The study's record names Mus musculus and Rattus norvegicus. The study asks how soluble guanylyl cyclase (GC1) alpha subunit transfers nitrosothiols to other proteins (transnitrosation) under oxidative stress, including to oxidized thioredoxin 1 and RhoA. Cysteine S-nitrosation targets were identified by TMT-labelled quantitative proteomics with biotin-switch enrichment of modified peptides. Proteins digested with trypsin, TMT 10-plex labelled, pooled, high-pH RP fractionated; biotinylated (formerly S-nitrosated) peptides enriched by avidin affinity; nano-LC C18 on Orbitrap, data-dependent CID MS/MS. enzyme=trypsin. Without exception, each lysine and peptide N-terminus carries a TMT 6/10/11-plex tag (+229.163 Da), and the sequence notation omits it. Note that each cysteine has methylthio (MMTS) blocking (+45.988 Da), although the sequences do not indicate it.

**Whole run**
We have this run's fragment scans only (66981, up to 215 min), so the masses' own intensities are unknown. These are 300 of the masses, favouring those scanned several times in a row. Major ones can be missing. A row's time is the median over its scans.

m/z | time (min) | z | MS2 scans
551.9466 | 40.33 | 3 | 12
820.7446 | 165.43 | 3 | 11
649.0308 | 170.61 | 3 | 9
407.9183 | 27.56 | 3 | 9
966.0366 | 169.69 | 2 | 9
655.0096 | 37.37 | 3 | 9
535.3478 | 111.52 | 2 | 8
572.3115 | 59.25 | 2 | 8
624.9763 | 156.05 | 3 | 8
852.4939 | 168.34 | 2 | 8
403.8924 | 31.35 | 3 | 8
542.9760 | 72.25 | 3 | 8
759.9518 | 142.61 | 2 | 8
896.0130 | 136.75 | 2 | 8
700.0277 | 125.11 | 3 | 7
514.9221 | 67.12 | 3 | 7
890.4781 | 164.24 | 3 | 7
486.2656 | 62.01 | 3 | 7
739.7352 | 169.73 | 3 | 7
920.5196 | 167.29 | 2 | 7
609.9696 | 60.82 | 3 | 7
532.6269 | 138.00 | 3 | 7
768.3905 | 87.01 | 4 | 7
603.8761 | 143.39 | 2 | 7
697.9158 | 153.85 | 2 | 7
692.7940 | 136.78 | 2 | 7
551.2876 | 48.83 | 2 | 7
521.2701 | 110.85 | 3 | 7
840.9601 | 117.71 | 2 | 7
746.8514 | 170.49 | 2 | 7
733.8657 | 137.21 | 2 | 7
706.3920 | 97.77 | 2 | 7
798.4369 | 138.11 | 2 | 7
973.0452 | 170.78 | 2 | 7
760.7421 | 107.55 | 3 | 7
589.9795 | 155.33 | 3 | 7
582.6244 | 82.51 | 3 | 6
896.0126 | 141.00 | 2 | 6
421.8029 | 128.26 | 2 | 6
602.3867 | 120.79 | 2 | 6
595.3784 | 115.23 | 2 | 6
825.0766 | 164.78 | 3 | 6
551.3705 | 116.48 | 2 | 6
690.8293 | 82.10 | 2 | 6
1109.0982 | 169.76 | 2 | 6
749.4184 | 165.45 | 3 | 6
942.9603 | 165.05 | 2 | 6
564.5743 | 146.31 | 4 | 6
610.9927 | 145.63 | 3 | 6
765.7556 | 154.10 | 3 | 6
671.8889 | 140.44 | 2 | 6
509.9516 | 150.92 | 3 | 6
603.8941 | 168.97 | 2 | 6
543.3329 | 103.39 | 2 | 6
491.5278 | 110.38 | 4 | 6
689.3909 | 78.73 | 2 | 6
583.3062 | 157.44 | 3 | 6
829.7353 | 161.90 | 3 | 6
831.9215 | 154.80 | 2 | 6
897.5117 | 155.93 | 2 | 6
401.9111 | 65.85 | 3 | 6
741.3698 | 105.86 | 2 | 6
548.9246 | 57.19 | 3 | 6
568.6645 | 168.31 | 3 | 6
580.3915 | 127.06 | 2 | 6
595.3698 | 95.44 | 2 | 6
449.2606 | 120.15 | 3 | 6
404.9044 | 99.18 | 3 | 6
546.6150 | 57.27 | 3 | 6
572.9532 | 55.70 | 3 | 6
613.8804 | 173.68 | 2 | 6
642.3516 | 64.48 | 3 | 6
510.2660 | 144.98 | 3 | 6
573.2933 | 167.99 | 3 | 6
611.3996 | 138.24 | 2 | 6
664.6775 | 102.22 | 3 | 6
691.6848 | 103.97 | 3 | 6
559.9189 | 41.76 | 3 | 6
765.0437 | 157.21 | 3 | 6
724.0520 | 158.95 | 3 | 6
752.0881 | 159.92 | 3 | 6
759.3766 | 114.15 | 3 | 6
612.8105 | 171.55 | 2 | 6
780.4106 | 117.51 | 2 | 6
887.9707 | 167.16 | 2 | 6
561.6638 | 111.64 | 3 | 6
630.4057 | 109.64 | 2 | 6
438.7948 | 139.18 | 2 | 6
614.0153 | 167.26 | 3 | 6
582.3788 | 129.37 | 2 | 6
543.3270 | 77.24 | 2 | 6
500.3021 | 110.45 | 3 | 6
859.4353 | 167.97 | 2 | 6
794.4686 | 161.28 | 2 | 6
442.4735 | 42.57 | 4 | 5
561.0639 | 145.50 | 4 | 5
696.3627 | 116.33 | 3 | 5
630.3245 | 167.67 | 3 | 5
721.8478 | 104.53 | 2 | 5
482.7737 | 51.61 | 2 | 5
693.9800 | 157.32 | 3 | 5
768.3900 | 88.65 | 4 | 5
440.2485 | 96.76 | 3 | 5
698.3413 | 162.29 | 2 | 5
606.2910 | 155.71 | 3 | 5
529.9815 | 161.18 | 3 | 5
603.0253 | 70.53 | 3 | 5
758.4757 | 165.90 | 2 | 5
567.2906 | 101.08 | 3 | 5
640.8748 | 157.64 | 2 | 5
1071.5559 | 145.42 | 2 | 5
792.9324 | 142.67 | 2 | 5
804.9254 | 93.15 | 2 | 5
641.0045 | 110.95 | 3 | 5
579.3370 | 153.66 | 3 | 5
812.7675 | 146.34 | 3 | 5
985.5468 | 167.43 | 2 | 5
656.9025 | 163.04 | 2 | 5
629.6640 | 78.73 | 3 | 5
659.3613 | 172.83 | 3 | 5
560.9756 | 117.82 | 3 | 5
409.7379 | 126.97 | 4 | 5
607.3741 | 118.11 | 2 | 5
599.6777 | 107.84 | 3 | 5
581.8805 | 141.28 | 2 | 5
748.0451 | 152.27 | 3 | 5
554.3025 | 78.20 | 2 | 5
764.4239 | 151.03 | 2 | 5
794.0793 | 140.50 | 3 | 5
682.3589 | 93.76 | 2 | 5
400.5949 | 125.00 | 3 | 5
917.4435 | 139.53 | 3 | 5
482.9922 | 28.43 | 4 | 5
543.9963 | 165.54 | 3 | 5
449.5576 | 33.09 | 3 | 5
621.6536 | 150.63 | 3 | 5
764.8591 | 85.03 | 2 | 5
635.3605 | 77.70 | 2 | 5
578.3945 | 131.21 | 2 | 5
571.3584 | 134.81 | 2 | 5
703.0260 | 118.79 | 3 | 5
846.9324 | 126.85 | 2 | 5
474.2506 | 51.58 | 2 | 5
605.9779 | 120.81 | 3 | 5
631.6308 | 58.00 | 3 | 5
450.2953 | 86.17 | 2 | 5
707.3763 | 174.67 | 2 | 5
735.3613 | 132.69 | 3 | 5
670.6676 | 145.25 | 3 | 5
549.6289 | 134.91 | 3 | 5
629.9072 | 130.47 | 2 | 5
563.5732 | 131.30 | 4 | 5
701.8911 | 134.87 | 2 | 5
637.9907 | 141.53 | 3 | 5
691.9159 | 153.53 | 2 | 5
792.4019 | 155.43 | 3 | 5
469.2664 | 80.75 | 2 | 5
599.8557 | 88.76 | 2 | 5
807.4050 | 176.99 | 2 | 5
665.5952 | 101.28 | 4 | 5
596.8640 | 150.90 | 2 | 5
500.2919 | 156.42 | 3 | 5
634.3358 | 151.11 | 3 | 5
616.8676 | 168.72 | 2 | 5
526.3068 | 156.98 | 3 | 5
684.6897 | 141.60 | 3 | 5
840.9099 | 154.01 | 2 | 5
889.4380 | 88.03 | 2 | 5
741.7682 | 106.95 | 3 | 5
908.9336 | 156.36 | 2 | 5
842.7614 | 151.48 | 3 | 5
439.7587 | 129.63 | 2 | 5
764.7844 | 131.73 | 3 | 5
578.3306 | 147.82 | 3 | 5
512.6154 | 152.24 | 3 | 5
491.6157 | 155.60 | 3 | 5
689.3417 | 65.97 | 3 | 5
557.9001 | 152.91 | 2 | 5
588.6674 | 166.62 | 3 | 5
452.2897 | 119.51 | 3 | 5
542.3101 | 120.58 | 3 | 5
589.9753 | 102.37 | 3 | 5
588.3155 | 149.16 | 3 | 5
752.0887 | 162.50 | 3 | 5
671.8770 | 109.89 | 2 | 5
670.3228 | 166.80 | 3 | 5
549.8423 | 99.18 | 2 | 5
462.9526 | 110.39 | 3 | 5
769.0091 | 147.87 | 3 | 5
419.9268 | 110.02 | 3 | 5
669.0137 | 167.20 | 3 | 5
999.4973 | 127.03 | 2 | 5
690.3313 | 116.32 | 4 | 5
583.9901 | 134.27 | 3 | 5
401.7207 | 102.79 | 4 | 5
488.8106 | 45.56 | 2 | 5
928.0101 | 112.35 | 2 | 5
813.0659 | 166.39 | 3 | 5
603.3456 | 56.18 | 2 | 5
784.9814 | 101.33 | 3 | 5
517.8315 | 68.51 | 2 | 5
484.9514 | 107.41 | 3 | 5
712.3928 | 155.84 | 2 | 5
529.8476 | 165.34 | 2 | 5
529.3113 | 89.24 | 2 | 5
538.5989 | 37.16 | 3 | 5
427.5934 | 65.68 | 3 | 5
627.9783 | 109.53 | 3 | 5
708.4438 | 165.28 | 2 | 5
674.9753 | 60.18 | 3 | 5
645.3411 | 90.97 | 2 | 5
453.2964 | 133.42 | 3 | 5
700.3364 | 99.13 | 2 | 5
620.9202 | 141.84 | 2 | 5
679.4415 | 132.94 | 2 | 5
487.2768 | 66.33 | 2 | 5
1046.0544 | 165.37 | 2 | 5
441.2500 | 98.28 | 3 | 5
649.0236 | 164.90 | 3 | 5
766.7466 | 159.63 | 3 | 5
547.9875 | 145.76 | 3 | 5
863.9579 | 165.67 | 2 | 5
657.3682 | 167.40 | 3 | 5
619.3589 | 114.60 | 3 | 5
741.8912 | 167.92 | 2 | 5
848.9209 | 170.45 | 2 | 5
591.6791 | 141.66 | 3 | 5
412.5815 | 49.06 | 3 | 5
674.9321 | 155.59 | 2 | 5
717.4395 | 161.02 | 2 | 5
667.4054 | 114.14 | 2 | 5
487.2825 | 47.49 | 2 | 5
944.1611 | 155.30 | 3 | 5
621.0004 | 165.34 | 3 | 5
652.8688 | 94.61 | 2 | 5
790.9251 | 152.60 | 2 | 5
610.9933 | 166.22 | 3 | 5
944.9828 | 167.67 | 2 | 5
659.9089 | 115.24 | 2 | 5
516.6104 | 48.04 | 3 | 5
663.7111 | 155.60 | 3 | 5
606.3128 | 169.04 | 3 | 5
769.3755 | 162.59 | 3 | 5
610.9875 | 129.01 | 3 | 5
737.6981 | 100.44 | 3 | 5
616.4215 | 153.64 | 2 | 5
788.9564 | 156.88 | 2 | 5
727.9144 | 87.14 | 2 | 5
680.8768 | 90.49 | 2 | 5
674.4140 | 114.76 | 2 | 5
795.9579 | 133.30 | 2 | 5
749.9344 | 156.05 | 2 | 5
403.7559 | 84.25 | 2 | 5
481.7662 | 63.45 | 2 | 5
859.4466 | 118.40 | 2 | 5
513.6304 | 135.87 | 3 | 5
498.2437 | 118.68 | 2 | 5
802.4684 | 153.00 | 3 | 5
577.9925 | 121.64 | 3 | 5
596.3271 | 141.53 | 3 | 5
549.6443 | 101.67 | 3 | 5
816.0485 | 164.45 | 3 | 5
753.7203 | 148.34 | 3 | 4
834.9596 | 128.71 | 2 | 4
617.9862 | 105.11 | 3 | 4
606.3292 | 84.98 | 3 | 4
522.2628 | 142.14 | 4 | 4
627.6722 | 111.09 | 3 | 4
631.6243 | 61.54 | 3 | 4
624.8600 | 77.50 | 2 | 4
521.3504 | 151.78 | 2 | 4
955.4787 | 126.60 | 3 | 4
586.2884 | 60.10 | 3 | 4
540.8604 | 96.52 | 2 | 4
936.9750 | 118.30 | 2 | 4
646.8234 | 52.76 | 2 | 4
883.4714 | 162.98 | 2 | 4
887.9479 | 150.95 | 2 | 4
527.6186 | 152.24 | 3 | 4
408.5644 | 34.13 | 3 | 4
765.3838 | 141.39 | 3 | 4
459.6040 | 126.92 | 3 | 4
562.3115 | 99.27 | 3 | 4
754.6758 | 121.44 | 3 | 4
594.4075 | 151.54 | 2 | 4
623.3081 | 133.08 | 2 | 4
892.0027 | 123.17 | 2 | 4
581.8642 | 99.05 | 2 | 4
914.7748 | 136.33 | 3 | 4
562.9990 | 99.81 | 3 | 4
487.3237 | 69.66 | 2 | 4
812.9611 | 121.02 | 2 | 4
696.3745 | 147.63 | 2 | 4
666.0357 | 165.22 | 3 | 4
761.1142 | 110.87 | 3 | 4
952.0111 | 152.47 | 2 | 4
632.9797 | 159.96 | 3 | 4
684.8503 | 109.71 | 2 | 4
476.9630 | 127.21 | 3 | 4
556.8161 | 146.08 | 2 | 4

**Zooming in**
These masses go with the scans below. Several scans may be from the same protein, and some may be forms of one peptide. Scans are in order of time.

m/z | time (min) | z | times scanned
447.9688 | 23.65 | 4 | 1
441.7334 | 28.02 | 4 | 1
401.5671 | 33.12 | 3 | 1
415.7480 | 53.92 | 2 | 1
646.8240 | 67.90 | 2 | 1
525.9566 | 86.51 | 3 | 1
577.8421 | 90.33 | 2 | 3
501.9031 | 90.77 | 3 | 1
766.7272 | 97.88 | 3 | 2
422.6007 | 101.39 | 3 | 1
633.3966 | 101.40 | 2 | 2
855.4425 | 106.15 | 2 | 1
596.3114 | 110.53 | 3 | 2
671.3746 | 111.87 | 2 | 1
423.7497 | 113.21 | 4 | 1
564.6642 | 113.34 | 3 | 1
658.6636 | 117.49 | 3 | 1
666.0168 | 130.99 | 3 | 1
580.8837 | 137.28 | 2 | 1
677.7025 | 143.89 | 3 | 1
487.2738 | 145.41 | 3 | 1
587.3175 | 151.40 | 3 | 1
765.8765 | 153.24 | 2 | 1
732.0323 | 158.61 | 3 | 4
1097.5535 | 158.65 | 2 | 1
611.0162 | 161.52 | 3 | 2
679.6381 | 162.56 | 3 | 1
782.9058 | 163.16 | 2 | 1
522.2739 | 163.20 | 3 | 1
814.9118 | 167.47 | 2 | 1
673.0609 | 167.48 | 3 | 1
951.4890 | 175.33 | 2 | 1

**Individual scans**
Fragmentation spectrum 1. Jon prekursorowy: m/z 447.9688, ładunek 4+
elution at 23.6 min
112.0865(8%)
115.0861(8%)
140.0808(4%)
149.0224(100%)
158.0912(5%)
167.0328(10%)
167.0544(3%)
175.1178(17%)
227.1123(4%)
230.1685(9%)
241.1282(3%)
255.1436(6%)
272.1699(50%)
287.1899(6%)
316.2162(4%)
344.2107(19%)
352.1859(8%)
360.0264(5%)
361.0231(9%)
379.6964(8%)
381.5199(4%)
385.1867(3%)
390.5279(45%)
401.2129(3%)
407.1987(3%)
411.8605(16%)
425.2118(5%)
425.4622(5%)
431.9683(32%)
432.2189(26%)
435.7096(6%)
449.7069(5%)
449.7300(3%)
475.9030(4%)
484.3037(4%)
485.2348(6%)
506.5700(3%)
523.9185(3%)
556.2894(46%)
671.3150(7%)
Peaks accounted for:
immonium R-NH3 112.0865
y_1-NH3 158.0912
y_1 175.1178
whole tag 230.1685
y_2-NH3 255.1436
y_2 272.1699
b_1 287.1899
a_2 316.2162
b_2 344.2107
y_7 2+ 379.6964
y_3 401.2129
y_11 3+ 411.8605
parent-CH4SO 4+ 431.9683
parent-CH4SO 4+ isotope 432.2189
b_13 3+ 506.5700
b_4 556.2894
b_5 671.3150
Match: GGPDDRGM[+15.9949]GGSREPR
Certainty: secure, 99%
Source protein: Eukaryotic translation initiation factor 4H (Eif4h, Q5XI72, Rattus norvegicus)

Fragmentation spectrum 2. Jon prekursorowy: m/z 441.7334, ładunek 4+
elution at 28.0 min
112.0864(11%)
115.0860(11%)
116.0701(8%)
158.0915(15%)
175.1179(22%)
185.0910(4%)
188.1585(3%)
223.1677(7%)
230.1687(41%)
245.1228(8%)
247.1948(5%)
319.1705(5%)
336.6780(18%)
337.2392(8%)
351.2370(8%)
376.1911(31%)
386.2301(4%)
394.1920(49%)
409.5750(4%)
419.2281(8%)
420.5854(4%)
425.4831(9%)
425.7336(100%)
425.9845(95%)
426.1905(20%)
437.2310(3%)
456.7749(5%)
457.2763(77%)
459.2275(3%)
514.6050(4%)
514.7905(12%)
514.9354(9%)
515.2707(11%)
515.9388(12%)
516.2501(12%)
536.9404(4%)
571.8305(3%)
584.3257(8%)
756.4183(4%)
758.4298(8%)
Peaks accounted for:
immonium R-NH3 112.0864
y_1-NH3 158.0915
y_1 175.1179
whole tag 230.1687
y_2-NH3 245.1228
y_3 319.1705
b_3 2+ 351.2370
y_4 376.1911
y_8-CH4SO 2+ 394.1920
parent-CH4SO 4+ 425.7336
parent-CH4SO 4+ isotope 425.9845
y_8 2+ 426.1905
parent-H2O 4+ 437.2310
b_5 2+ 457.2763
y_5-CH4SO 459.2275
b_6 2+ 514.7905
y_6-CH4SO 516.2501
b_7-NH3 2+ 584.3257
Match: KGGPDDRGM[+15.9949]GGSR
Certainty: secure, 99%
Source protein: Eukaryotic translation initiation factor 4H (Eif4h, Q5XI72, Rattus norvegicus)

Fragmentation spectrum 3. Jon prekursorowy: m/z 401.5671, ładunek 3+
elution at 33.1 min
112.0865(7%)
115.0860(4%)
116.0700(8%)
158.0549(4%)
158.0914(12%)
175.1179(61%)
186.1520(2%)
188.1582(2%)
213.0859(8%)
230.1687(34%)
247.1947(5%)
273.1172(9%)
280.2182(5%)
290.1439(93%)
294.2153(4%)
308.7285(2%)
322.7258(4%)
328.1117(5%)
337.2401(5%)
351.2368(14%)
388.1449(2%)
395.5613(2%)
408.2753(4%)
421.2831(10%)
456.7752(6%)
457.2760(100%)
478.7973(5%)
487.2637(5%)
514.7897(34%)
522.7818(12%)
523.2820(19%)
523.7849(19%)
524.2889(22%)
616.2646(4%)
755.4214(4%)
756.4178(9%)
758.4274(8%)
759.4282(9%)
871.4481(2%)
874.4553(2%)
Relative to scan 2, this peptide measures about 561.23 Da lighter. Recurring here: that scan's b_3 2+, b_5 2+, b_6 2+ and y_1.
Peaks accounted for:
immonium R-NH3 112.0865
y_1-NH3 158.0914
y_1 175.1179
int. PD 213.0859
whole tag 230.1687
y_2-NH3 273.1172
y_2 290.1439
b_1 2+ 294.2153
b_2 2+ 322.7258
int. PDD 328.1117
b_3 2+ 351.2368
y_3-NH3 388.1449
parent-H2O 3+ 395.5613
b_5 2+ 457.2760
b_6 2+ 514.7897
y_6 616.2646
Match: KGGPDDR
Certainty: probable, 95%
Source protein: Eukaryotic translation initiation factor 4H (Eif4h, Q5XI72, Rattus norvegicus)

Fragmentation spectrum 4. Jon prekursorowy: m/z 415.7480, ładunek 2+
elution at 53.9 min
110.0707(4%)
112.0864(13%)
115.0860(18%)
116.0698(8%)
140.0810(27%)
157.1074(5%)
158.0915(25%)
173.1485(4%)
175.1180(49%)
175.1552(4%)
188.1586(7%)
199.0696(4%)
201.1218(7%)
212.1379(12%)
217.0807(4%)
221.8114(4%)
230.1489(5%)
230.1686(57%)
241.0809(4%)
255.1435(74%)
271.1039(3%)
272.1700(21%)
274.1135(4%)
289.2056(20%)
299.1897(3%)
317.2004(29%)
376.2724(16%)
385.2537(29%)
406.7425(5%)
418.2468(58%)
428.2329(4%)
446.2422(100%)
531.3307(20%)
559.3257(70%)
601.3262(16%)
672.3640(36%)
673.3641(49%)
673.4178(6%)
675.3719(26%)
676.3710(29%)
Peaks accounted for: none made
Match: unidentified

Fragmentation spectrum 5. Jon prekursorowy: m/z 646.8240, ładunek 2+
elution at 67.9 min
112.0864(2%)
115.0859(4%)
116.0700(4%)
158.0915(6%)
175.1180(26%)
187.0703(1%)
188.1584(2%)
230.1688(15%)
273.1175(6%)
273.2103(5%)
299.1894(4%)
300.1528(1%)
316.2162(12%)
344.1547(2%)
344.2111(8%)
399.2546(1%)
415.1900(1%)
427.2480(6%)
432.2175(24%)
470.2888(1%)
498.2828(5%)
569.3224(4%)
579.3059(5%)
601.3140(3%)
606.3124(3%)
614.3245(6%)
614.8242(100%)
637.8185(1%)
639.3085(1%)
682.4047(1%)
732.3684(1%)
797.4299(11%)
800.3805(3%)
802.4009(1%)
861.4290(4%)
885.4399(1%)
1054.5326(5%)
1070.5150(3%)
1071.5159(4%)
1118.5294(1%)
Peaks accounted for:
immonium R-NH3 112.0864
y_1-NH3 158.0915
y_1 175.1180
whole tag 230.1688
y_2-NH3 273.1175
int. ALD 300.1528
a_1 316.2162
y_3-NH3 344.1547
b_1 344.2111
y_4-NH3 415.1900
b_2-CH4SO 427.2480
y_4 432.2175
b_3-CH4SO 498.2828
b_4-CH4SO 569.3224
parent-CH4SO 2+ 614.8242
parent-H2O 2+ 637.8185
b_5-CH4SO 682.4047
b_6-CH4SO 797.4299
y_8 802.4009
b_6 861.4290
y_9-CH4SO 885.4399
b_9-CH4SO 1054.5326
b_9 1118.5294
Match: NM[+15.9949]AALDAADR
Certainty: probable, 90%
Source protein: CDP-diacylglycerol--inositol 3-phosphatidyltransferase (Cdipt, P70500, Rattus norvegicus)

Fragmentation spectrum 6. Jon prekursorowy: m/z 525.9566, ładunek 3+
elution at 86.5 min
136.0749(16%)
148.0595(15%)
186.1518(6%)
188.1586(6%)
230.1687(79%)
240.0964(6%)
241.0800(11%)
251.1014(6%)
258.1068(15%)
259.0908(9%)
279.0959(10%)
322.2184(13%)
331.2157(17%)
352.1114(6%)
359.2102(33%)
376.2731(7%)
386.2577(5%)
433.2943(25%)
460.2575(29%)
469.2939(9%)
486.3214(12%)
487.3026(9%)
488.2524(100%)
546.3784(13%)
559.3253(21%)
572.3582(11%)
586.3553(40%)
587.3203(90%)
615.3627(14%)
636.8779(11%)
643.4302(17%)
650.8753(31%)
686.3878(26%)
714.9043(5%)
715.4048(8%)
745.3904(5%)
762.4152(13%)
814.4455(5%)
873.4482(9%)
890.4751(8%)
Peaks accounted for:
y_1 148.0595
whole tag 230.1687
y_2-H2O 258.1068
y_2-NH3 259.0908
a_1 331.2157
b_1 359.2102
a_2 460.2575
int. KE-H2O 469.2939
int. QK 486.3214
int. KE 487.3026
b_2 488.2524
a_3 559.3253
b_6 2+ 586.3553
b_3 587.3203
int. QKE 615.3627
b_7 2+ 650.8753
b_4 686.3878
b_8 2+ 714.9043
b_8 2+ isotope 715.4048
y_4-NH3 745.3904
y_4 762.4152
b_5 814.4455
y_5-NH3 873.4482
y_5 890.4751
Match: EEVVQKEQE
Certainty: secure, 99%
Source protein: Eukaryotic translation initiation factor 4H (Eif4h, Q5XI72, Rattus norvegicus)

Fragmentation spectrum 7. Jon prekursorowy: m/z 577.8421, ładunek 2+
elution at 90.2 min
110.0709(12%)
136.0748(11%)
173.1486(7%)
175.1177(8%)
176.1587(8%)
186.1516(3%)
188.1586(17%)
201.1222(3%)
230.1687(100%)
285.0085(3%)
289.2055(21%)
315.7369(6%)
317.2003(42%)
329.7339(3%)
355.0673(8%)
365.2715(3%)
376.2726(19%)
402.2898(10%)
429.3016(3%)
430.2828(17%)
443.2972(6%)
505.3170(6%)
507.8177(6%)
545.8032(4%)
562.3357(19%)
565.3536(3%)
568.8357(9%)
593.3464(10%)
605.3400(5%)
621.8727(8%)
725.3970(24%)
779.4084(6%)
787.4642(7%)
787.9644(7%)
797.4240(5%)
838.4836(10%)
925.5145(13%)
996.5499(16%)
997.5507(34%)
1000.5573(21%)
Peaks accounted for: none made
Match: no reliable match

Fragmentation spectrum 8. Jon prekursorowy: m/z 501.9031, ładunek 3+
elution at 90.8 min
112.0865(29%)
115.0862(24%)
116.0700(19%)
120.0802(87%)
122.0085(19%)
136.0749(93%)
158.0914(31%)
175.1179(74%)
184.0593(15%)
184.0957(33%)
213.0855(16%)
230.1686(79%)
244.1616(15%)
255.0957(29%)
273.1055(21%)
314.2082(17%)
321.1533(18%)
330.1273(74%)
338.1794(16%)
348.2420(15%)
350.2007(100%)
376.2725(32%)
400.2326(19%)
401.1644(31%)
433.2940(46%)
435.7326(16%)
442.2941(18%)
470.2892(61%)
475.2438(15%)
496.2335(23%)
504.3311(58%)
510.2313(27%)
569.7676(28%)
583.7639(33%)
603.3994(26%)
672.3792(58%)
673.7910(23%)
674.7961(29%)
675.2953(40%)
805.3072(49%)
Peaks accounted for:
immonium R-NH3 112.0865
immonium F 120.0802
immonium Y 136.0749
y_1-NH3 158.0914
y_1 175.1179
int. PD 213.0855
whole tag 230.1686
b_2 2+ 244.1616
y_2-NH3 321.1533
y_2 338.1794
b_4 2+ 350.2007
b_6 2+ 435.7326
b_2-NH3 470.2892
b_7 2+ 510.2313
b_8 2+ 583.7639
y_6 805.3072
Match: TRPDGNCFYR
Certainty: secure, 99%
Source protein: Ubiquitin thioesterase OTUB1 (Otub1, B2RYG6, Rattus norvegicus)

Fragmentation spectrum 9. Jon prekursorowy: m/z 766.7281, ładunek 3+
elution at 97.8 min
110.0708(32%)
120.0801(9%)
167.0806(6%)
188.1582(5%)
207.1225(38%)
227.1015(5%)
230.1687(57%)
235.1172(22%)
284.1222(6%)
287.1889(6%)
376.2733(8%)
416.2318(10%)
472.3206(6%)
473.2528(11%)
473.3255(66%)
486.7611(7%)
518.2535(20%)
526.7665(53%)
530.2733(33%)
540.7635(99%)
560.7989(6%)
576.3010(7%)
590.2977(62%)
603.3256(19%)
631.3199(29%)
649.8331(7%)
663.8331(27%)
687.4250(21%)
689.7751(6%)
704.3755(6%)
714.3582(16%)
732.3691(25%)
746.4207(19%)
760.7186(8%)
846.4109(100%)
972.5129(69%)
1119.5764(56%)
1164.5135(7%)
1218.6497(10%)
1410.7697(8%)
Peaks accounted for:
immonium H 110.0708
immonium F 120.0801
int. PH-CO 207.1225
int. PE 227.1015
whole tag 230.1687
int. PH 235.1172
int. PEG 284.1222
b_1 287.1889
y_1 376.2733
b_2 416.2318
b_3 473.2528
y_2 473.3255
y_7 2+ 486.7611
b_4 530.2733
b_9 2+ 540.7635
b_10 2+ 590.2977
a_5 603.3256
b_5 631.3199
b_11 2+ 663.8331
a_6 704.3755
b_6-H2O 714.3582
b_6 732.3691
y_5 746.4207
parent-H2O 3+ 760.7186
b_7 846.4109
y_7 972.5129
y_8 1119.5764
y_9 1218.6497
Match: GEGGTTNPHVFPEGSEPK
Certainty: secure, 99%
Source protein: Ubiquitin thioesterase OTUB1 (Otub1, B2RYG6, Rattus norvegicus)

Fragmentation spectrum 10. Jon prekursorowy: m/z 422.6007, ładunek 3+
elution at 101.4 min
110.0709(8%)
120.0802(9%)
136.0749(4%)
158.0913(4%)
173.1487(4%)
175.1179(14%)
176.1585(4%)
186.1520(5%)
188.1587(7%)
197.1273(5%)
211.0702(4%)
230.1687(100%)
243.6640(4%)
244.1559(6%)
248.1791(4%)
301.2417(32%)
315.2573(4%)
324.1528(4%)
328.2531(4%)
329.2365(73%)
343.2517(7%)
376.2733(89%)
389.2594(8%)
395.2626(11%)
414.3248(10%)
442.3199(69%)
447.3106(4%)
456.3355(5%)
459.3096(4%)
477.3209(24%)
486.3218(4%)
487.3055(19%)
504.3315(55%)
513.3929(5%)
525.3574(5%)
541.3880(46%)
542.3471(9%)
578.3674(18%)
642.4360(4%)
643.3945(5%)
Peaks accounted for:
whole tag 230.1687
a_1 301.2417
b_1 329.2365
y_1 376.2733
a_2 414.3248
b_2 442.3199
y_2-H2O 459.3096
y_2 477.3209
a_3 513.3929
b_3 541.3880
y_3 578.3674
Match: VIVM[+15.9949]TTK
Certainty: secure, 99%
Source protein: Tyrosine-protein phosphatase non-receptor type 11 (Ptpn11, P41499, Rattus norvegicus)

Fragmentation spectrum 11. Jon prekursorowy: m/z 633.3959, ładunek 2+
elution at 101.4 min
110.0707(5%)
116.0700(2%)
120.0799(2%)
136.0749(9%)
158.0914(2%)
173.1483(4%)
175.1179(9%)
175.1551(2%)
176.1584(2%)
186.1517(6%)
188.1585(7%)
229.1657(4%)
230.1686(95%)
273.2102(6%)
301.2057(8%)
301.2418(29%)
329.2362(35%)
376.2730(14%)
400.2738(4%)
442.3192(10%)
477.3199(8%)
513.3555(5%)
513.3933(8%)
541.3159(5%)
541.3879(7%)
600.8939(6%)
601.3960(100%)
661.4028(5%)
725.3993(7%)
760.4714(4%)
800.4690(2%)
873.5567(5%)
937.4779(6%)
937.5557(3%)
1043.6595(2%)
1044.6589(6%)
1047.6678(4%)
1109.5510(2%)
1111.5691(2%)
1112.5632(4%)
The same neutral mass as scan 10, in a different charge state and at about the same time. Shared peaks include scan 10's b_1, b_2, b_3, y_1 and y_2.
Peaks accounted for:
whole tag 230.1686
a_1 301.2418
b_1 329.2362
y_1 376.2730
b_2 442.3192
y_2 477.3199
a_3 513.3933
b_3 541.3879
parent-CH4SO 2+ 601.3960
y_4-CH4SO 661.4028
y_4 725.3993
y_5-CH4SO 760.4714
y_6-CH4SO 873.5567
y_6 937.5557
Match: VIVM[+15.9949]TTK
Certainty: secure, 99%
Source protein: Tyrosine-protein phosphatase non-receptor type 11 (Ptpn11, P41499, Rattus norvegicus)

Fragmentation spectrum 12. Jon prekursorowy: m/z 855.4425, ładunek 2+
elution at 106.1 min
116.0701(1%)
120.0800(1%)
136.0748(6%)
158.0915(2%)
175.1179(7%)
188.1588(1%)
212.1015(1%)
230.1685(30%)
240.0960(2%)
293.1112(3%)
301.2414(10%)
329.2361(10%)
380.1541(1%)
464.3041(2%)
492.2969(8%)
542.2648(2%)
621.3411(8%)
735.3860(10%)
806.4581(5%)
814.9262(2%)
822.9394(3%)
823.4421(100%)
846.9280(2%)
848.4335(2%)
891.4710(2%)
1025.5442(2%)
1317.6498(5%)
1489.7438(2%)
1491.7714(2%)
Peaks accounted for:
immonium Y 136.0748
y_1-NH3 158.0915
y_1 175.1179
whole tag 230.1685
a_1 301.2414
b_1 329.2361
a_2 464.3041
b_2 492.2969
y_4-NH3 542.2648
b_3 621.3411
b_4 735.3860
parent-CH4SO 2+ 823.4421
parent-NH3 2+ 846.9280
b_6 891.4710
y_9-CH4SO 1025.5442
y_11-CH4SO 1317.6498
Match: VYENVGLM[+15.9949]QQQR
Certainty: secure, 99%
Source protein: Tyrosine-protein phosphatase non-receptor type 11 (Ptpn11, P41499, Rattus norvegicus)

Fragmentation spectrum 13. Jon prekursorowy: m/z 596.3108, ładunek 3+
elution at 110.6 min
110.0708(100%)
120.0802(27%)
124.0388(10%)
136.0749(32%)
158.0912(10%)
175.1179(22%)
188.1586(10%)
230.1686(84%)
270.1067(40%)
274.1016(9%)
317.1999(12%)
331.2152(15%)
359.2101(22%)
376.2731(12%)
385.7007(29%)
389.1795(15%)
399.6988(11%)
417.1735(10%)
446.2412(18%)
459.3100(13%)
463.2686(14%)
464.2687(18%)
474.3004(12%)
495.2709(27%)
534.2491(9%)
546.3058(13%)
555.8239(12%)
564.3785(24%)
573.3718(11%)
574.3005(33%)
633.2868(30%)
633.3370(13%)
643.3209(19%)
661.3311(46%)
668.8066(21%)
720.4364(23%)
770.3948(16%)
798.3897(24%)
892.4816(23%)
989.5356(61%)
Peaks accounted for:
immonium H 110.0708
immonium F 120.0802
y_1-NH3 158.0912
y_1 175.1179
whole tag 230.1686
int. PGD 270.1067
a_1 331.2152
b_1 359.2101
b_5 2+ 399.6988
int. PGDF 417.1735
b_2 446.2412
y_4 474.3004
y_9 2+ 495.2709
b_8 2+ 534.2491
a_3 546.3058
y_5 573.3718
b_3 574.3005
a_4 633.3370
b_4-H2O 643.3209
b_4 661.3311
y_6 720.4364
a_5 770.3948
b_5 798.3897
y_8 892.4816
y_9 989.5356
Match: ESQSHPGDFVLSVR
Certainty: secure, 99%
Source protein: Tyrosine-protein phosphatase non-receptor type 11 (Ptpn11, P41499, Rattus norvegicus)

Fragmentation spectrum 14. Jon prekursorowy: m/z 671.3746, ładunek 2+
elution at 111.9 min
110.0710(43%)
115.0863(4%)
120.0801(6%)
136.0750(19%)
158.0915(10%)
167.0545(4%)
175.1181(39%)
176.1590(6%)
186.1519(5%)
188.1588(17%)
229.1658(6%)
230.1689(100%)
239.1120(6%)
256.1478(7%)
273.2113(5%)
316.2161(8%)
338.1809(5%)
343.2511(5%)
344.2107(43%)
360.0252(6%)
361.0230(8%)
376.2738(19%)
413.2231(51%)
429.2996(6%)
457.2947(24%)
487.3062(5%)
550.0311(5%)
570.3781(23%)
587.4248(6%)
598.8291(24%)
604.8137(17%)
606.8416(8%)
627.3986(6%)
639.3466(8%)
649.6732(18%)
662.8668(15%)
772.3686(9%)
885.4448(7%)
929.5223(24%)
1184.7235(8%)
Peaks accounted for:
immonium H 110.0710
immonium F 120.0801
y_1-NH3 158.0915
y_1 175.1181
whole tag 230.1689
int. HT 239.1120
a_1 316.2161
b_1 344.2107
y_3 413.2231
a_2 429.2996
b_2 457.2947
b_3 570.3781
parent-NH3 2+ 662.8668
y_6 772.3686
y_7 885.4448
b_6 929.5223
Match: NILPFDHTR
Certainty: secure, 99%
Source protein: Tyrosine-protein phosphatase non-receptor type 11 (Ptpn11, P41499, Rattus norvegicus)

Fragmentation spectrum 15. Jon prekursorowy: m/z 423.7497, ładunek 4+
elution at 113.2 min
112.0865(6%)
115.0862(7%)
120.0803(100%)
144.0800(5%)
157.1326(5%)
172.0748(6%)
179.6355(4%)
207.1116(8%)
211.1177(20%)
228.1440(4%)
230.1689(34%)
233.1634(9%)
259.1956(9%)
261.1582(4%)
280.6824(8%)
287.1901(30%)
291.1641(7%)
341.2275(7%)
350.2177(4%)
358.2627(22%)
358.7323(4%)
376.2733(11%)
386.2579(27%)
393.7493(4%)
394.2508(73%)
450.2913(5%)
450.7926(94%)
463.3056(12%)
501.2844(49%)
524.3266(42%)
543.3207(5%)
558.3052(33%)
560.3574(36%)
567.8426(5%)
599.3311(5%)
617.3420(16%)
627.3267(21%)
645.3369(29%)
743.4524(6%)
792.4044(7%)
Peaks accounted for:
immonium R-NH3 112.0865
immonium F 120.0803
int. AR 228.1440
whole tag 230.1689
int. FL-CO 233.1634
a_1 259.1956
int. FL 261.1582
y_3 2+ 280.6824
b_1 287.1901
int. LAR 341.2275
y_4-NH3 2+ 350.2177
a_2 358.2627
y_4 2+ 358.7323
y_1 376.2733
b_2 386.2579
y_5 2+ 394.2508
y_6 2+ 450.7926
y_2 463.3056
b_3 501.2844
y_7 2+ 524.3266
b_4 558.3052
y_3 560.3574
y_8 2+ 567.8426
a_5 617.3420
b_5-H2O 627.3267
b_5 645.3369
b_6 792.4044
Match: GVDGSFLARPSK
Certainty: secure, 99%
Source protein: Tyrosine-protein phosphatase non-receptor type 11 (Ptpn11, P41499, Rattus norvegicus)

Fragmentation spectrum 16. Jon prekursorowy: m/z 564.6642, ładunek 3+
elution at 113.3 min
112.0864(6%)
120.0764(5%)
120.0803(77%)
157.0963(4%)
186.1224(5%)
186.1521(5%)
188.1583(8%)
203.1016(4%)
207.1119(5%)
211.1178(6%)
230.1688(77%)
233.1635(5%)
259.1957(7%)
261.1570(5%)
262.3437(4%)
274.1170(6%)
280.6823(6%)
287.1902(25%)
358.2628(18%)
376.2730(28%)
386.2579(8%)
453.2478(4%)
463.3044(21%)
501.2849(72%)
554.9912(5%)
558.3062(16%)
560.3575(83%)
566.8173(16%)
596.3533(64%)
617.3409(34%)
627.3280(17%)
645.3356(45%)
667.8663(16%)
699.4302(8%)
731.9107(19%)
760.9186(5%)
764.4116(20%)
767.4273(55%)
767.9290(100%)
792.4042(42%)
The same neutral mass as scan 15, at another charge and at about the same time. Recurring here: scan 15's b_3, b_4, b_5, b_6, y_1, y_2, y_3 and y_3 2+.
Peaks accounted for:
immonium R-NH3 112.0864
immonium F 120.0803
whole tag 230.1688
int. FL-CO 233.1635
a_1 259.1957
int. FL 261.1570
y_3 2+ 280.6823
b_1 287.1902
a_2 358.2628
y_1 376.2730
b_2 386.2579
y_2 463.3044
b_3 501.2849
b_4 558.3062
y_3 560.3575
b_9 2+ 566.8173
y_9 2+ 596.3533
a_5 617.3409
b_5-H2O 627.3280
b_5 645.3356
y_4-NH3 699.4302
a_6 764.4116
b_6 792.4042
Match: GVDGSFLARPSK
Certainty: secure, 99%
Source protein: Tyrosine-protein phosphatase non-receptor type 11 (Ptpn11, P41499, Rattus norvegicus)

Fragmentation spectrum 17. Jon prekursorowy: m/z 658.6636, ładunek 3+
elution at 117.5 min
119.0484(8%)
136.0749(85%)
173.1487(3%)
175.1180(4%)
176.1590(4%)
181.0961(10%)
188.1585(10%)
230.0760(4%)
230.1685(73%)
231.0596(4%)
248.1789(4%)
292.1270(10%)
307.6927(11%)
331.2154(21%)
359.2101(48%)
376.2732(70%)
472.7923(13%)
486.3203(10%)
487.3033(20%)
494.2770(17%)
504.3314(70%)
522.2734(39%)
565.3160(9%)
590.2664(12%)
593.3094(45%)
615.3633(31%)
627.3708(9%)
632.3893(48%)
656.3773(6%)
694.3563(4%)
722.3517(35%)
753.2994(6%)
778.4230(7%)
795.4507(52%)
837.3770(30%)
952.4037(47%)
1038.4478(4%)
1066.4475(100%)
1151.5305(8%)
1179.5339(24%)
Peaks accounted for:
immonium Y 136.0749
int. DN 230.0760
whole tag 230.1685
int. DD 231.0596
int. YQ 292.1270
a_1 331.2154
b_1 359.2101
y_1 376.2732
y_2-H2O 486.3203
y_2-NH3 487.3033
a_2 494.2770
y_2 504.3314
b_2 522.2734
a_3 565.3160
b_3 593.3094
y_3-NH3 615.3633
y_3 632.3893
a_4 694.3563
b_4 722.3517
y_4-NH3 778.4230
y_4 795.4507
b_5 837.3770
b_6 952.4037
a_7 1038.4478
b_7 1066.4475
a_8 1151.5305
b_8 1179.5339
Match: EYAEDDNIYQQK
Certainty: secure, 99%
Source protein: Ubiquitin thioesterase OTUB1 (Otub1, B2RYG6, Rattus norvegicus)

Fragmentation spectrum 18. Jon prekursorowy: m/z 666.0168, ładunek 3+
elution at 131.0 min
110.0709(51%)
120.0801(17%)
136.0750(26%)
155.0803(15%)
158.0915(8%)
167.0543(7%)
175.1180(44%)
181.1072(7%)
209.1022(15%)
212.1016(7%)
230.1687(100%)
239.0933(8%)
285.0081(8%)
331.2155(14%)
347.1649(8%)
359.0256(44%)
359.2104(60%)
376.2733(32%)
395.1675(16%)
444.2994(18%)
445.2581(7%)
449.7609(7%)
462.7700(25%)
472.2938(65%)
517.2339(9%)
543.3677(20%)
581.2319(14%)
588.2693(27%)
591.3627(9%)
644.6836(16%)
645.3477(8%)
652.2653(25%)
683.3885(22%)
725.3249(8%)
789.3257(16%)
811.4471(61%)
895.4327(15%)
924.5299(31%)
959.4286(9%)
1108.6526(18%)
Peaks accounted for:
immonium H 110.0709
int. PG 155.0803
y_1-NH3 158.0915
y_1 175.1180
int. HA-CO 181.1072
int. HA 209.1022
int. PGG 212.1016
whole tag 230.1687
a_1 331.2155
b_1 359.2104
y_7 2+ 395.1675
a_2 444.2994
b_2 472.2938
y_5-CH4SO 517.2339
y_5 581.2319
y_6-CH4SO 588.2693
parent-CH4SO 3+ 644.6836
y_6 652.2653
b_5 683.3885
y_7-CH4SO 725.3249
y_7 789.3257
b_6 811.4471
y_9-CH4SO 895.4327
b_7 924.5299
y_9 959.4286
b_9 1108.6526
Match: ELPGGQLLAVHAGSM[+15.9949]DR
Certainty: secure, 99%
Source protein: CDK2-associated and cullin domain-containing protein 1 (Cacul1, Q5XI53, Rattus norvegicus)

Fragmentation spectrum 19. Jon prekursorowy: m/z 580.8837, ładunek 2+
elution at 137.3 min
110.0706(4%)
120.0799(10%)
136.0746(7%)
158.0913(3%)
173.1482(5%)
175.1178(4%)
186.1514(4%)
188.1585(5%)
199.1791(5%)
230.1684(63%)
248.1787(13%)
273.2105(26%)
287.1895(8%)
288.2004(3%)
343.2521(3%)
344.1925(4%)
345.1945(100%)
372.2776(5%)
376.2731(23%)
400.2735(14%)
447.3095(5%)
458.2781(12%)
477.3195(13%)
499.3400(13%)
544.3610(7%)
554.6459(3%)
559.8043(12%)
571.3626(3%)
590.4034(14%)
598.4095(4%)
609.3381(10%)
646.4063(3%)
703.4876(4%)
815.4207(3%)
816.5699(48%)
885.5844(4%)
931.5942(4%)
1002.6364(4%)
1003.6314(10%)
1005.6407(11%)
Peaks accounted for: none made
Match: no peptide assigned

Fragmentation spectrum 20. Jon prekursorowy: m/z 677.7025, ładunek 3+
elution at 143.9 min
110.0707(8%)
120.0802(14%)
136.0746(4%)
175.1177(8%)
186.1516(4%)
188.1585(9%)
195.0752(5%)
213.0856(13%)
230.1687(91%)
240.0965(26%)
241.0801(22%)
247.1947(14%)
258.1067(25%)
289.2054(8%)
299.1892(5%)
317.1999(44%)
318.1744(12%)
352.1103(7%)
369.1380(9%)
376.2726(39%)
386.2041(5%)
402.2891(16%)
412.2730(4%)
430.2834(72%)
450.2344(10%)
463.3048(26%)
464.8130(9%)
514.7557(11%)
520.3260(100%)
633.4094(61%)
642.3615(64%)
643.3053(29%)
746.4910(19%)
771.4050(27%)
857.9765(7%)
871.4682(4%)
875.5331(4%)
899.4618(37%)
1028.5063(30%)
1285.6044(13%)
Peaks accounted for:
int. PD 213.0856
whole tag 230.1687
int. EQ-H2O 240.0965
int. EQ 258.1067
a_1 289.2054
b_1 317.1999
y_1 376.2726
a_2 402.2891
b_2-H2O 412.2730
b_2 430.2834
y_2 463.3048
y_3 520.3260
y_4 633.4094
b_4 642.3615
y_5 746.4910
b_5 771.4050
a_6 871.4682
y_6 875.5331
b_6 899.4618
b_7 1028.5063
b_9 1285.6044
Match: SLPDEQEQEIIGSK
Certainty: secure, 99%
Source protein: Neurogenic locus notch homolog protein 2 (Notch2, Q9QW30, Rattus norvegicus)

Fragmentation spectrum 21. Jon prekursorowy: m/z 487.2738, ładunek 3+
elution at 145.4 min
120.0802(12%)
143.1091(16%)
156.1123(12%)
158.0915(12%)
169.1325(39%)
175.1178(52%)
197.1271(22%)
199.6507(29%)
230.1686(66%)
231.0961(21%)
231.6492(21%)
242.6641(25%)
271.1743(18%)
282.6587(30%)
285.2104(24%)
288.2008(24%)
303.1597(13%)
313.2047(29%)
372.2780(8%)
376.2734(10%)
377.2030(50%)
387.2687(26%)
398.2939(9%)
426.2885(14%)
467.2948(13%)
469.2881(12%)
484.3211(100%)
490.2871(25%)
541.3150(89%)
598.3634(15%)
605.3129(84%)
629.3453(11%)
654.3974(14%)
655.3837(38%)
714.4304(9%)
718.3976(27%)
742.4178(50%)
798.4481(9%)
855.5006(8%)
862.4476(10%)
Peaks accounted for:
y_1-NH3 158.0915
int. PV-CO 169.1325
y_1 175.1178
int. PV 197.1271
whole tag 230.1686
y_4 2+ 242.6641
y_2-NH3 271.1743
y_2 288.2008
b_1 377.2030
y_3 387.2687
b_2-CH4SO 426.2885
y_4-NH3 467.2948
y_4 484.3211
b_2 490.2871
b_3-CH4SO 541.3150
y_5 598.3634
b_3 605.3129
b_4-CH4SO 654.3974
y_6 655.3837
b_4 718.3976
y_7 742.4178
b_6-CH4SO 798.4481
y_8 855.5006
b_6 862.4476
Match: M[+15.9949]IDLSGNPVLR
Certainty: secure, 99%
Source protein: CDP-diacylglycerol--inositol 3-phosphatidyltransferase (Cdipt, P70500, Rattus norvegicus)

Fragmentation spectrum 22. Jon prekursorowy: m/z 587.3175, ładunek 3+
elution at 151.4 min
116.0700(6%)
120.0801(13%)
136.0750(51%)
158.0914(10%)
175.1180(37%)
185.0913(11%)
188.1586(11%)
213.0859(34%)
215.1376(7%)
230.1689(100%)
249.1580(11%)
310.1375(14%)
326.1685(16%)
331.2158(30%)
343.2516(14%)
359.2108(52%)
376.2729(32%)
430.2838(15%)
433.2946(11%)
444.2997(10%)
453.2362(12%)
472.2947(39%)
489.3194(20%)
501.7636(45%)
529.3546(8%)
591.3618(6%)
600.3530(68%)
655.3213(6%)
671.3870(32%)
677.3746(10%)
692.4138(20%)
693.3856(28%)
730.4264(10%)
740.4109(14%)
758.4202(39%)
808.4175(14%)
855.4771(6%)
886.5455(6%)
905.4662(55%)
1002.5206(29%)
Peaks accounted for:
immonium Y 136.0750
y_1-NH3 158.0914
y_1 175.1180
int. SP 185.0913
int. PD 213.0859
whole tag 230.1689
int. PPD 310.1375
int. PDL 326.1685
a_1 331.2158
b_1 359.2108
a_2 444.2997
y_7 2+ 453.2362
b_2 472.2947
y_8 2+ 501.7636
b_3 600.3530
b_4 671.3870
y_5 693.3856
a_5 730.4264
b_5-H2O 740.4109
b_5 758.4202
y_6 808.4175
b_6 855.4771
y_7 905.4662
y_8 1002.5206
Match: ELQASPPDLYIER
Certainty: secure, 99%
Source protein: CDK2-associated and cullin domain-containing protein 1 (Cacul1, Q5XI53, Rattus norvegicus)

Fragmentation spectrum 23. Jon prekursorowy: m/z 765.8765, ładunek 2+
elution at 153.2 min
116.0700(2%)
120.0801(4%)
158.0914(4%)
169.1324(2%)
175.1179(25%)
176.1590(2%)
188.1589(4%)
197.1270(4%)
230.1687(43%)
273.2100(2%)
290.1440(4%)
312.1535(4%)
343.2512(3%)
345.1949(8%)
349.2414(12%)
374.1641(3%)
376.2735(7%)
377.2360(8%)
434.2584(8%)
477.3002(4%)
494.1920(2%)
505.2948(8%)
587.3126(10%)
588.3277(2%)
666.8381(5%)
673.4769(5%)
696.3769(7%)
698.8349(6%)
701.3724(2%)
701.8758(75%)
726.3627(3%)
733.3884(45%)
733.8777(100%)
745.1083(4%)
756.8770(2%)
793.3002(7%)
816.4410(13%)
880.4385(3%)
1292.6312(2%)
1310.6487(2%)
Peaks accounted for:
immonium F 120.0801
y_1-NH3 158.0914
y_1 175.1179
whole tag 230.1687
y_2 290.1440
a_1 349.2414
y_3-NH3 374.1641
b_1 377.2360
b_2 434.2584
a_3 477.3002
b_3 505.2948
y_5-CH4SO 587.3126
b_4-CH4SO 588.3277
parent-CH4SO 2+ 733.8777
b_6-CH4SO 816.4410
b_6 880.4385
b_10-CH4SO 1292.6312
Match: FGAM[+15.9949]LDM[+15.9949]LTDR
Certainty: secure, 99%
Source protein: CDP-diacylglycerol--inositol 3-phosphatidyltransferase (Cdipt, P70500, Rattus norvegicus)

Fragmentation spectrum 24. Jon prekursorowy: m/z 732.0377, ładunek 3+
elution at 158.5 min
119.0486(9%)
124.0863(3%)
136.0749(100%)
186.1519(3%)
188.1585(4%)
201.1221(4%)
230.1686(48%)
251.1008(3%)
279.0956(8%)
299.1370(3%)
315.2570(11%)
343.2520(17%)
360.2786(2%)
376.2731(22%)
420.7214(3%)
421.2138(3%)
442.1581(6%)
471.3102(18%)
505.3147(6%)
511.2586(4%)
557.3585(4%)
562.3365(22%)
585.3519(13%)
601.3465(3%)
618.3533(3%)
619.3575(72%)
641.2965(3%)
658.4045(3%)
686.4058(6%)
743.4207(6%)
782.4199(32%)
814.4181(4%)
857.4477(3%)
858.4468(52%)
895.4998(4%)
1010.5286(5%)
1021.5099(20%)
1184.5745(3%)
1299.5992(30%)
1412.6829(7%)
Peaks accounted for:
immonium Y 136.0749
whole tag 230.1686
int. DY-CO 251.1008
int. DY 279.0956
a_1 315.2570
b_1 343.2520
y_1 376.2731
int. DYY 442.1581
b_2 471.3102
y_2 505.3147
a_3 557.3585
y_3 562.3365
b_3 585.3519
y_4-H2O 601.3465
y_4 619.3575
a_4 658.4045
b_4 686.4058
b_5 743.4207
y_5 782.4199
b_6 858.4468
y_6 895.4998
y_7 1010.5286
b_7 1021.5099
b_8 1184.5745
b_9 1299.5992
b_10 1412.6829
Match: IQNTGDYYDLYGGEK
Certainty: secure, 99%
Source protein: Tyrosine-protein phosphatase non-receptor type 11 (Ptpn11, P41499, Rattus norvegicus)

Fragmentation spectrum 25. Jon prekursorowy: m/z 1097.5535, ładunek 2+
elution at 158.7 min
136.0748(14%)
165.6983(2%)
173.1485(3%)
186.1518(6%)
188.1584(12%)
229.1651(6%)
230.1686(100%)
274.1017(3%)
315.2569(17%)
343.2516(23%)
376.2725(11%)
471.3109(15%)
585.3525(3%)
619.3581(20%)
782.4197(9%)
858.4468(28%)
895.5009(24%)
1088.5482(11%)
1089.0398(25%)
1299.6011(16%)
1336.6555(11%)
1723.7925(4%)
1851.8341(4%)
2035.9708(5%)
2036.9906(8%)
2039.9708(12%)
The same neutral mass as scan 24, in a different charge state and at about the same time. The peaks in common include that scan's b_2, b_3, b_6, b_9, y_1, y_4, y_5 and y_6.
Peaks accounted for:
immonium Y 136.0748
whole tag 230.1686
int. TGD 274.1017
a_1 315.2569
b_1 343.2516
y_1 376.2725
b_2 471.3109
b_3 585.3525
y_4 619.3581
y_5 782.4197
b_6 858.4468
y_6 895.5009
parent-H2O 2+ 1088.5482
parent-NH3 2+ 1089.0398
b_9 1299.6011
y_9 1336.6555
y_13 1723.7925
y_14 1851.8341
Match: IQNTGDYYDLYGGEK
Certainty: secure, 99%
Source protein: Tyrosine-protein phosphatase non-receptor type 11 (Ptpn11, P41499, Rattus norvegicus)

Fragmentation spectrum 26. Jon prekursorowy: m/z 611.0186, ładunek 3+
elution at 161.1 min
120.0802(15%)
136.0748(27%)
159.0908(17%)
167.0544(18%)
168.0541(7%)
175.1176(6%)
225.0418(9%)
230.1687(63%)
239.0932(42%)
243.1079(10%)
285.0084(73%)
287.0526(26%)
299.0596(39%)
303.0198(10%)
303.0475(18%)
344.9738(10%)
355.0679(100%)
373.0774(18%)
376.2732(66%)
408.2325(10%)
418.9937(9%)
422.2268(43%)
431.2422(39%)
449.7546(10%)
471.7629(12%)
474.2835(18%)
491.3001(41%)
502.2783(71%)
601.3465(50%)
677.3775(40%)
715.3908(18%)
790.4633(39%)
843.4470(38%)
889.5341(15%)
Peaks accounted for:
immonium W 159.0908
whole tag 230.1687
int. NQ 243.1079
y_1 376.2732
b_2 431.2422
a_3 474.2835
y_2 491.3001
b_3 502.2783
b_4 601.3465
y_3 677.3775
b_5 715.3908
y_4 790.4633
b_6 843.4470
y_5 889.5341
Match: SNAVNQVVLWDK
Certainty: secure, 99%
Source protein: Signal peptidase complex subunit 3 (Spcs3, Q568Z4, Rattus norvegicus) (or a close relative)

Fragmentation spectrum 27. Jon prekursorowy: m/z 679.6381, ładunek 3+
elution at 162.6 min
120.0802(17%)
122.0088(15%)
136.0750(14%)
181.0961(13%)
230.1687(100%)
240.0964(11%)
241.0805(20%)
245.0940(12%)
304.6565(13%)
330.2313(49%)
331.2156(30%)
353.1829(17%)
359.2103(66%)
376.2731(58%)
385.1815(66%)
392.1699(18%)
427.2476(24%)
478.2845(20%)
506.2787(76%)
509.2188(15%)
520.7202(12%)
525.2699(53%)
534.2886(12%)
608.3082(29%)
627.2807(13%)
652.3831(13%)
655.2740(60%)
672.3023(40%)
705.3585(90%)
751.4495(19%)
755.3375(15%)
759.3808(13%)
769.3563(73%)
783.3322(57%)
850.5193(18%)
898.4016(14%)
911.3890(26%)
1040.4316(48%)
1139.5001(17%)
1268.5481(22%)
Peaks accounted for:
immonium F 120.0802
whole tag 230.1687
int. PM[+15.9949] 245.0940
a_1 331.2156
y_4-CH4SO 2+ 353.1829
b_1 359.2103
y_1 376.2731
y_4 2+ 385.1815
a_2 478.2845
b_2 506.2787
y_2 525.2699
y_3-CH4SO 608.3082
a_3 627.2807
b_3 655.2740
y_3 672.3023
y_4-CH4SO 705.3585
a_4 755.3375
y_4 769.3563
b_4 783.3322
y_5 898.4016
b_5 911.3890
b_6 1040.4316
b_7 1139.5001
b_8 1268.5481
Match: EFCQQEVEPM[+15.9949]CK
Certainty: secure, 99%
Source protein: Ubiquitin thioesterase OTUB1 (Otub1, B2RYG6, Rattus norvegicus)

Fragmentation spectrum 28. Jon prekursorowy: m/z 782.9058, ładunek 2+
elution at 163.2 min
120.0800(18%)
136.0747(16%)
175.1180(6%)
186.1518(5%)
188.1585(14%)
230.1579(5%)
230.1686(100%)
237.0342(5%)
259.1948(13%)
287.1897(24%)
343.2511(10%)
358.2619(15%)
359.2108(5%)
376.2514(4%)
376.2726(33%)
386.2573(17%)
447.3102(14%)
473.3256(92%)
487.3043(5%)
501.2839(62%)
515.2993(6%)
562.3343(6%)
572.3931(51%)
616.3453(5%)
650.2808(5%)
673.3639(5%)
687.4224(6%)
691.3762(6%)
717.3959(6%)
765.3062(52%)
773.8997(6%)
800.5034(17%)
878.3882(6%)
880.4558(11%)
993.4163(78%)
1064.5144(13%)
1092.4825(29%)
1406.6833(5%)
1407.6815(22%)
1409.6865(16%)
Peaks accounted for:
whole tag 230.1686
a_1 259.1948
b_1 287.1897
a_2 358.2619
y_1 376.2726
b_2 386.2573
y_2 473.3256
b_3 501.2839
y_3 572.3931
b_4 650.2808
y_4 687.4224
b_5 765.3062
parent-H2O 2+ 773.8997
y_5 800.5034
b_6 878.3882
b_7 993.4163
b_8 1092.4825
Match: GVDCDIDVPK
Certainty: secure, 99%
Source protein: Tyrosine-protein phosphatase non-receptor type 11 (Ptpn11, P41499, Rattus norvegicus)

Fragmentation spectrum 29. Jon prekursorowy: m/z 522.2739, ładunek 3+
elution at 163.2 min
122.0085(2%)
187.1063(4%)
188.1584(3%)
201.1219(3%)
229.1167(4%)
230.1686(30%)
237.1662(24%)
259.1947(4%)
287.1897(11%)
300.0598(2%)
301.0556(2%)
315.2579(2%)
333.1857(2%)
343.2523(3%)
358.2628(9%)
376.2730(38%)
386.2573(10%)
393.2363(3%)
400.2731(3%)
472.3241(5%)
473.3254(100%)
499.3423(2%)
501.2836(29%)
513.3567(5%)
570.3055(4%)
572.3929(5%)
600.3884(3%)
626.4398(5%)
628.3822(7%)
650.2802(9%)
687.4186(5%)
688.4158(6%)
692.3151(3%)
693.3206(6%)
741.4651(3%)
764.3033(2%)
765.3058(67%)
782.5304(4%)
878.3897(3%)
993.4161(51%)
Same neutral mass as scan 28, at another charge and at about the same time. Recurring here: scan 28's b_4, b_5, b_6, b_7, y_1, y_2, y_3 and y_4.
Peaks accounted for:
int. DI-CO 201.1219
int. DI 229.1167
whole tag 230.1686
y_2 2+ 237.1662
a_1 259.1947
b_1 287.1897
a_2 358.2628
y_1 376.2730
b_2 386.2573
y_2 473.3254
b_3 501.2836
y_3 572.3929
b_4 650.2802
y_4 687.4186
b_5 765.3058
b_6 878.3897
b_7 993.4161
Match: GVDCDIDVPK
Certainty: secure, 99%
Source protein: Tyrosine-protein phosphatase non-receptor type 11 (Ptpn11, P41499, Rattus norvegicus)
Apparently also in the isolation window: GILLVGPPGTGK [z=3] - b_2 400.2731, b_3 513.3567, b_4 626.4398, y_5 688.4158, b_6 782.5304

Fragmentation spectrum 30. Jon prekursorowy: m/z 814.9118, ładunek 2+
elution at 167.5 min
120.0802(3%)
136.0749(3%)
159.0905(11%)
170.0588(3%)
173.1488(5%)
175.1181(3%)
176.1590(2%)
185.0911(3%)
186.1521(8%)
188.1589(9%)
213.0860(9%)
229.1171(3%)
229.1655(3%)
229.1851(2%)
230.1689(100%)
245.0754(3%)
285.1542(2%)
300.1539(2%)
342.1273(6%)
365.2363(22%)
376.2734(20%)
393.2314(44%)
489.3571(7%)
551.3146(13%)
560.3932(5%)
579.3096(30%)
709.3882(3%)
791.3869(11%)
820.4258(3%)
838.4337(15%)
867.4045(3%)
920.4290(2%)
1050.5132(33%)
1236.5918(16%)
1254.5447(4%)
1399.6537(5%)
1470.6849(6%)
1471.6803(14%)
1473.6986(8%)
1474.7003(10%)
Peaks accounted for:
immonium Y 136.0749
immonium W 159.0905
int. PD-CO 185.0911
int. PD 213.0860
whole tag 230.1689
int. DE 245.0754
int. PDE 342.1273
a_1 365.2363
y_1 376.2734
b_1 393.2314
y_2 489.3571
a_2 551.3146
y_3 560.3932
b_2 579.3096
y_4 709.3882
b_4 791.3869
y_5-H2O 820.4258
y_5 838.4337
b_5 920.4290
y_7 1050.5132
y_8 1236.5918
Match: YWPDECALK
Certainty: secure, 99%
Source protein: Tyrosine-protein phosphatase non-receptor type 11 (Ptpn11, P41499, Rattus norvegicus)

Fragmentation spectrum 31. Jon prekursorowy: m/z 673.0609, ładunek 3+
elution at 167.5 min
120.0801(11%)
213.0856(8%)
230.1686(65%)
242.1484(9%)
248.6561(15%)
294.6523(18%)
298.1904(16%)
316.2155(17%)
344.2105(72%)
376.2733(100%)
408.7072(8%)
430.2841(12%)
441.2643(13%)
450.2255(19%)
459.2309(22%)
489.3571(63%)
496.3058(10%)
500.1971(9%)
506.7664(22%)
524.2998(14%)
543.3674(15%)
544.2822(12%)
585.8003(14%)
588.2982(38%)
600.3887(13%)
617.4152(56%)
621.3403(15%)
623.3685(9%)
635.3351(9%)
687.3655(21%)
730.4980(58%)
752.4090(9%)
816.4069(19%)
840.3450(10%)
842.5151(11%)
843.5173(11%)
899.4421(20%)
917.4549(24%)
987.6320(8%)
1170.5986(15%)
Peaks accounted for:
whole tag 230.1686
int. LQ 242.1484
a_1 316.2155
b_1 344.2105
y_1 376.2733
b_2 441.2643
y_2 489.3571
b_3-CH4SO 524.2998
b_3 588.2982
y_3-NH3 600.3887
y_3 617.4152
b_4-CH4SO 623.3685
b_4 687.3655
y_4 730.4980
b_5-CH4SO 752.4090
b_5 816.4069
b_6-H2O 899.4421
b_6 917.4549
y_7 987.6320
b_9-H2O 1170.5986
Match: NPM[+15.9949]VETLGTVLQLK
Certainty: secure, 99%
Source protein: Tyrosine-protein phosphatase non-receptor type 11 (Ptpn11, P41499, Rattus norvegicus)

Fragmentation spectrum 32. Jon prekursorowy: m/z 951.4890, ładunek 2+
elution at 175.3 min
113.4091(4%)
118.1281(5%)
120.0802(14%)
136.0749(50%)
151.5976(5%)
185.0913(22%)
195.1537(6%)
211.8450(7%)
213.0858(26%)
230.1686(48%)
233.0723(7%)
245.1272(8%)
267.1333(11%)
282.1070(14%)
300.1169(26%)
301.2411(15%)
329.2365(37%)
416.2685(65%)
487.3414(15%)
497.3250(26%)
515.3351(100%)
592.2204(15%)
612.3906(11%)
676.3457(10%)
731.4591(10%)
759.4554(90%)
Peaks accounted for:
immonium F 120.0802
immonium Y 136.0749
int. PD-CO 185.0913
int. PD 213.0858
whole tag 230.1686
int. PF 245.1272
y_2 267.1333
int. PDS-H2O 282.1070
int. PDS 300.1169
a_1 301.2411
b_1 329.2365
b_2 416.2685
a_3 487.3414
b_3-H2O 497.3250
b_3 515.3351
int. PDSYE 592.2204
b_4 612.3906
a_5 731.4591
b_5 759.4554
Match: VSVPFPDSYEIATTF
Certainty: probable, 90%
Source protein: Signal peptidase complex subunit 3 (Spcs3, Q568Z4, Rattus norvegicus) (or a close relative)

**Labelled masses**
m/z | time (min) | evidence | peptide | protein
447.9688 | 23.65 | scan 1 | GGPDDRGM[+15.9949]GGSREPR | Eif4h
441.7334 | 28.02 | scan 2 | KGGPDDRGM[+15.9949]GGSR | Eif4h
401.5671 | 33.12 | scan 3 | KGGPDDR | Eif4h
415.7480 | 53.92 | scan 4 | not assigned | -
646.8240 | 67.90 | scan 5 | NM[+15.9949]AALDAADR | Cdipt
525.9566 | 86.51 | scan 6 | EEVVQKEQE | Eif4h
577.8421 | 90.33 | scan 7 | not assigned | -
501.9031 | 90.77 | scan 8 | TRPDGNCFYR | Otub1
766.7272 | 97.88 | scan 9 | GEGGTTNPHVFPEGSEPK | Otub1
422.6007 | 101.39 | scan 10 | VIVM[+15.9949]TTK | Ptpn11
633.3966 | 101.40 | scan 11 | VIVM[+15.9949]TTK | Ptpn11
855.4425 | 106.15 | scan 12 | VYENVGLM[+15.9949]QQQR | Ptpn11
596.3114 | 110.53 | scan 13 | ESQSHPGDFVLSVR | Ptpn11
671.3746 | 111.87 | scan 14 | NILPFDHTR | Ptpn11
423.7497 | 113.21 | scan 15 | GVDGSFLARPSK | Ptpn11
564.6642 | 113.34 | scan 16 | GVDGSFLARPSK | Ptpn11
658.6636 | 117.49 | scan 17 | EYAEDDNIYQQK | Otub1
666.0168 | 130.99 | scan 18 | ELPGGQLLAVHAGSM[+15.9949]DR | Cacul1
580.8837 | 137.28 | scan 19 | not assigned | -
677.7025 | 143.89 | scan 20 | SLPDEQEQEIIGSK | Notch2
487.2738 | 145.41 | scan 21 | M[+15.9949]IDLSGNPVLR | Cdipt
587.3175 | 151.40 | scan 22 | ELQASPPDLYIER | Cacul1
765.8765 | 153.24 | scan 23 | FGAM[+15.9949]LDM[+15.9949]LTDR | Cdipt
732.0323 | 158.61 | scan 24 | IQNTGDYYDLYGGEK | Ptpn11
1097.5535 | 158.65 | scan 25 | IQNTGDYYDLYGGEK | Ptpn11
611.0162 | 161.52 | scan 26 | SNAVNQVVLWDK | Spcs3 (or a close relative)
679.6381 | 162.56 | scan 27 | EFCQQEVEPM[+15.9949]CK | Otub1
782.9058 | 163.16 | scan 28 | GVDCDIDVPK | Ptpn11
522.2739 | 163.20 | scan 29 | GVDCDIDVPK | Ptpn11
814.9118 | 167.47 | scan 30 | YWPDECALK | Ptpn11
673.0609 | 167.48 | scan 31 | NPM[+15.9949]VETLGTVLQLK | Ptpn11
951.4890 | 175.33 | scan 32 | VSVPFPDSYEIATTF | Spcs3 (or a close relative)

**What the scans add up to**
- Scans 1, 2, 3 and 6: 4 peptides of Eukaryotic translation initiation factor 4H (Eif4h, Q5XI72, Rattus norvegicus). These scans cover residues 130-145 and 240-248 of its 248 residues.
- Scans 5, 21 and 23: 3 peptides of CDP-diacylglycerol--inositol 3-phosphatidyltransferase (Cdipt, P70500, Rattus norvegicus). These scans cover residues 63-73, 122-132 and 200-209 of its 213 residues.
- Scans 8, 9, 17 and 27: 4 peptides of Ubiquitin thioesterase OTUB1 (Otub1, B2RYG6, Rattus norvegicus). These scans cover residues 60-71, 85-94, 202-213 and 239-256 of its 271 residues.
- Scans 10, 11, 12, 13, 14, 15, 16, 24, 25, 28, 29, 30 and 31: 9 peptides of Tyrosine-protein phosphatase non-receptor type 11 (Ptpn11, P41499, Rattus norvegicus). These scans cover residues 24-35, 56-70, 139-152, 200-213, 281-289, 352-358, 370-378, 483-492 and 579-590 of its 593 residues.
- Scans 18 and 22: 2 peptides of CDK2-associated and cullin domain-containing protein 1 (Cacul1, Q5XI53, Rattus norvegicus). These scans cover residues 59-75 and 205-217 of its 347 residues.
- Scans 26 and 32: 2 peptides of Signal peptidase complex subunit 3 (Spcs3, Q568Z4, Rattus norvegicus). These scans cover residues 97-108 and 166-180 of its 180 residues. Each could also come from a close relative.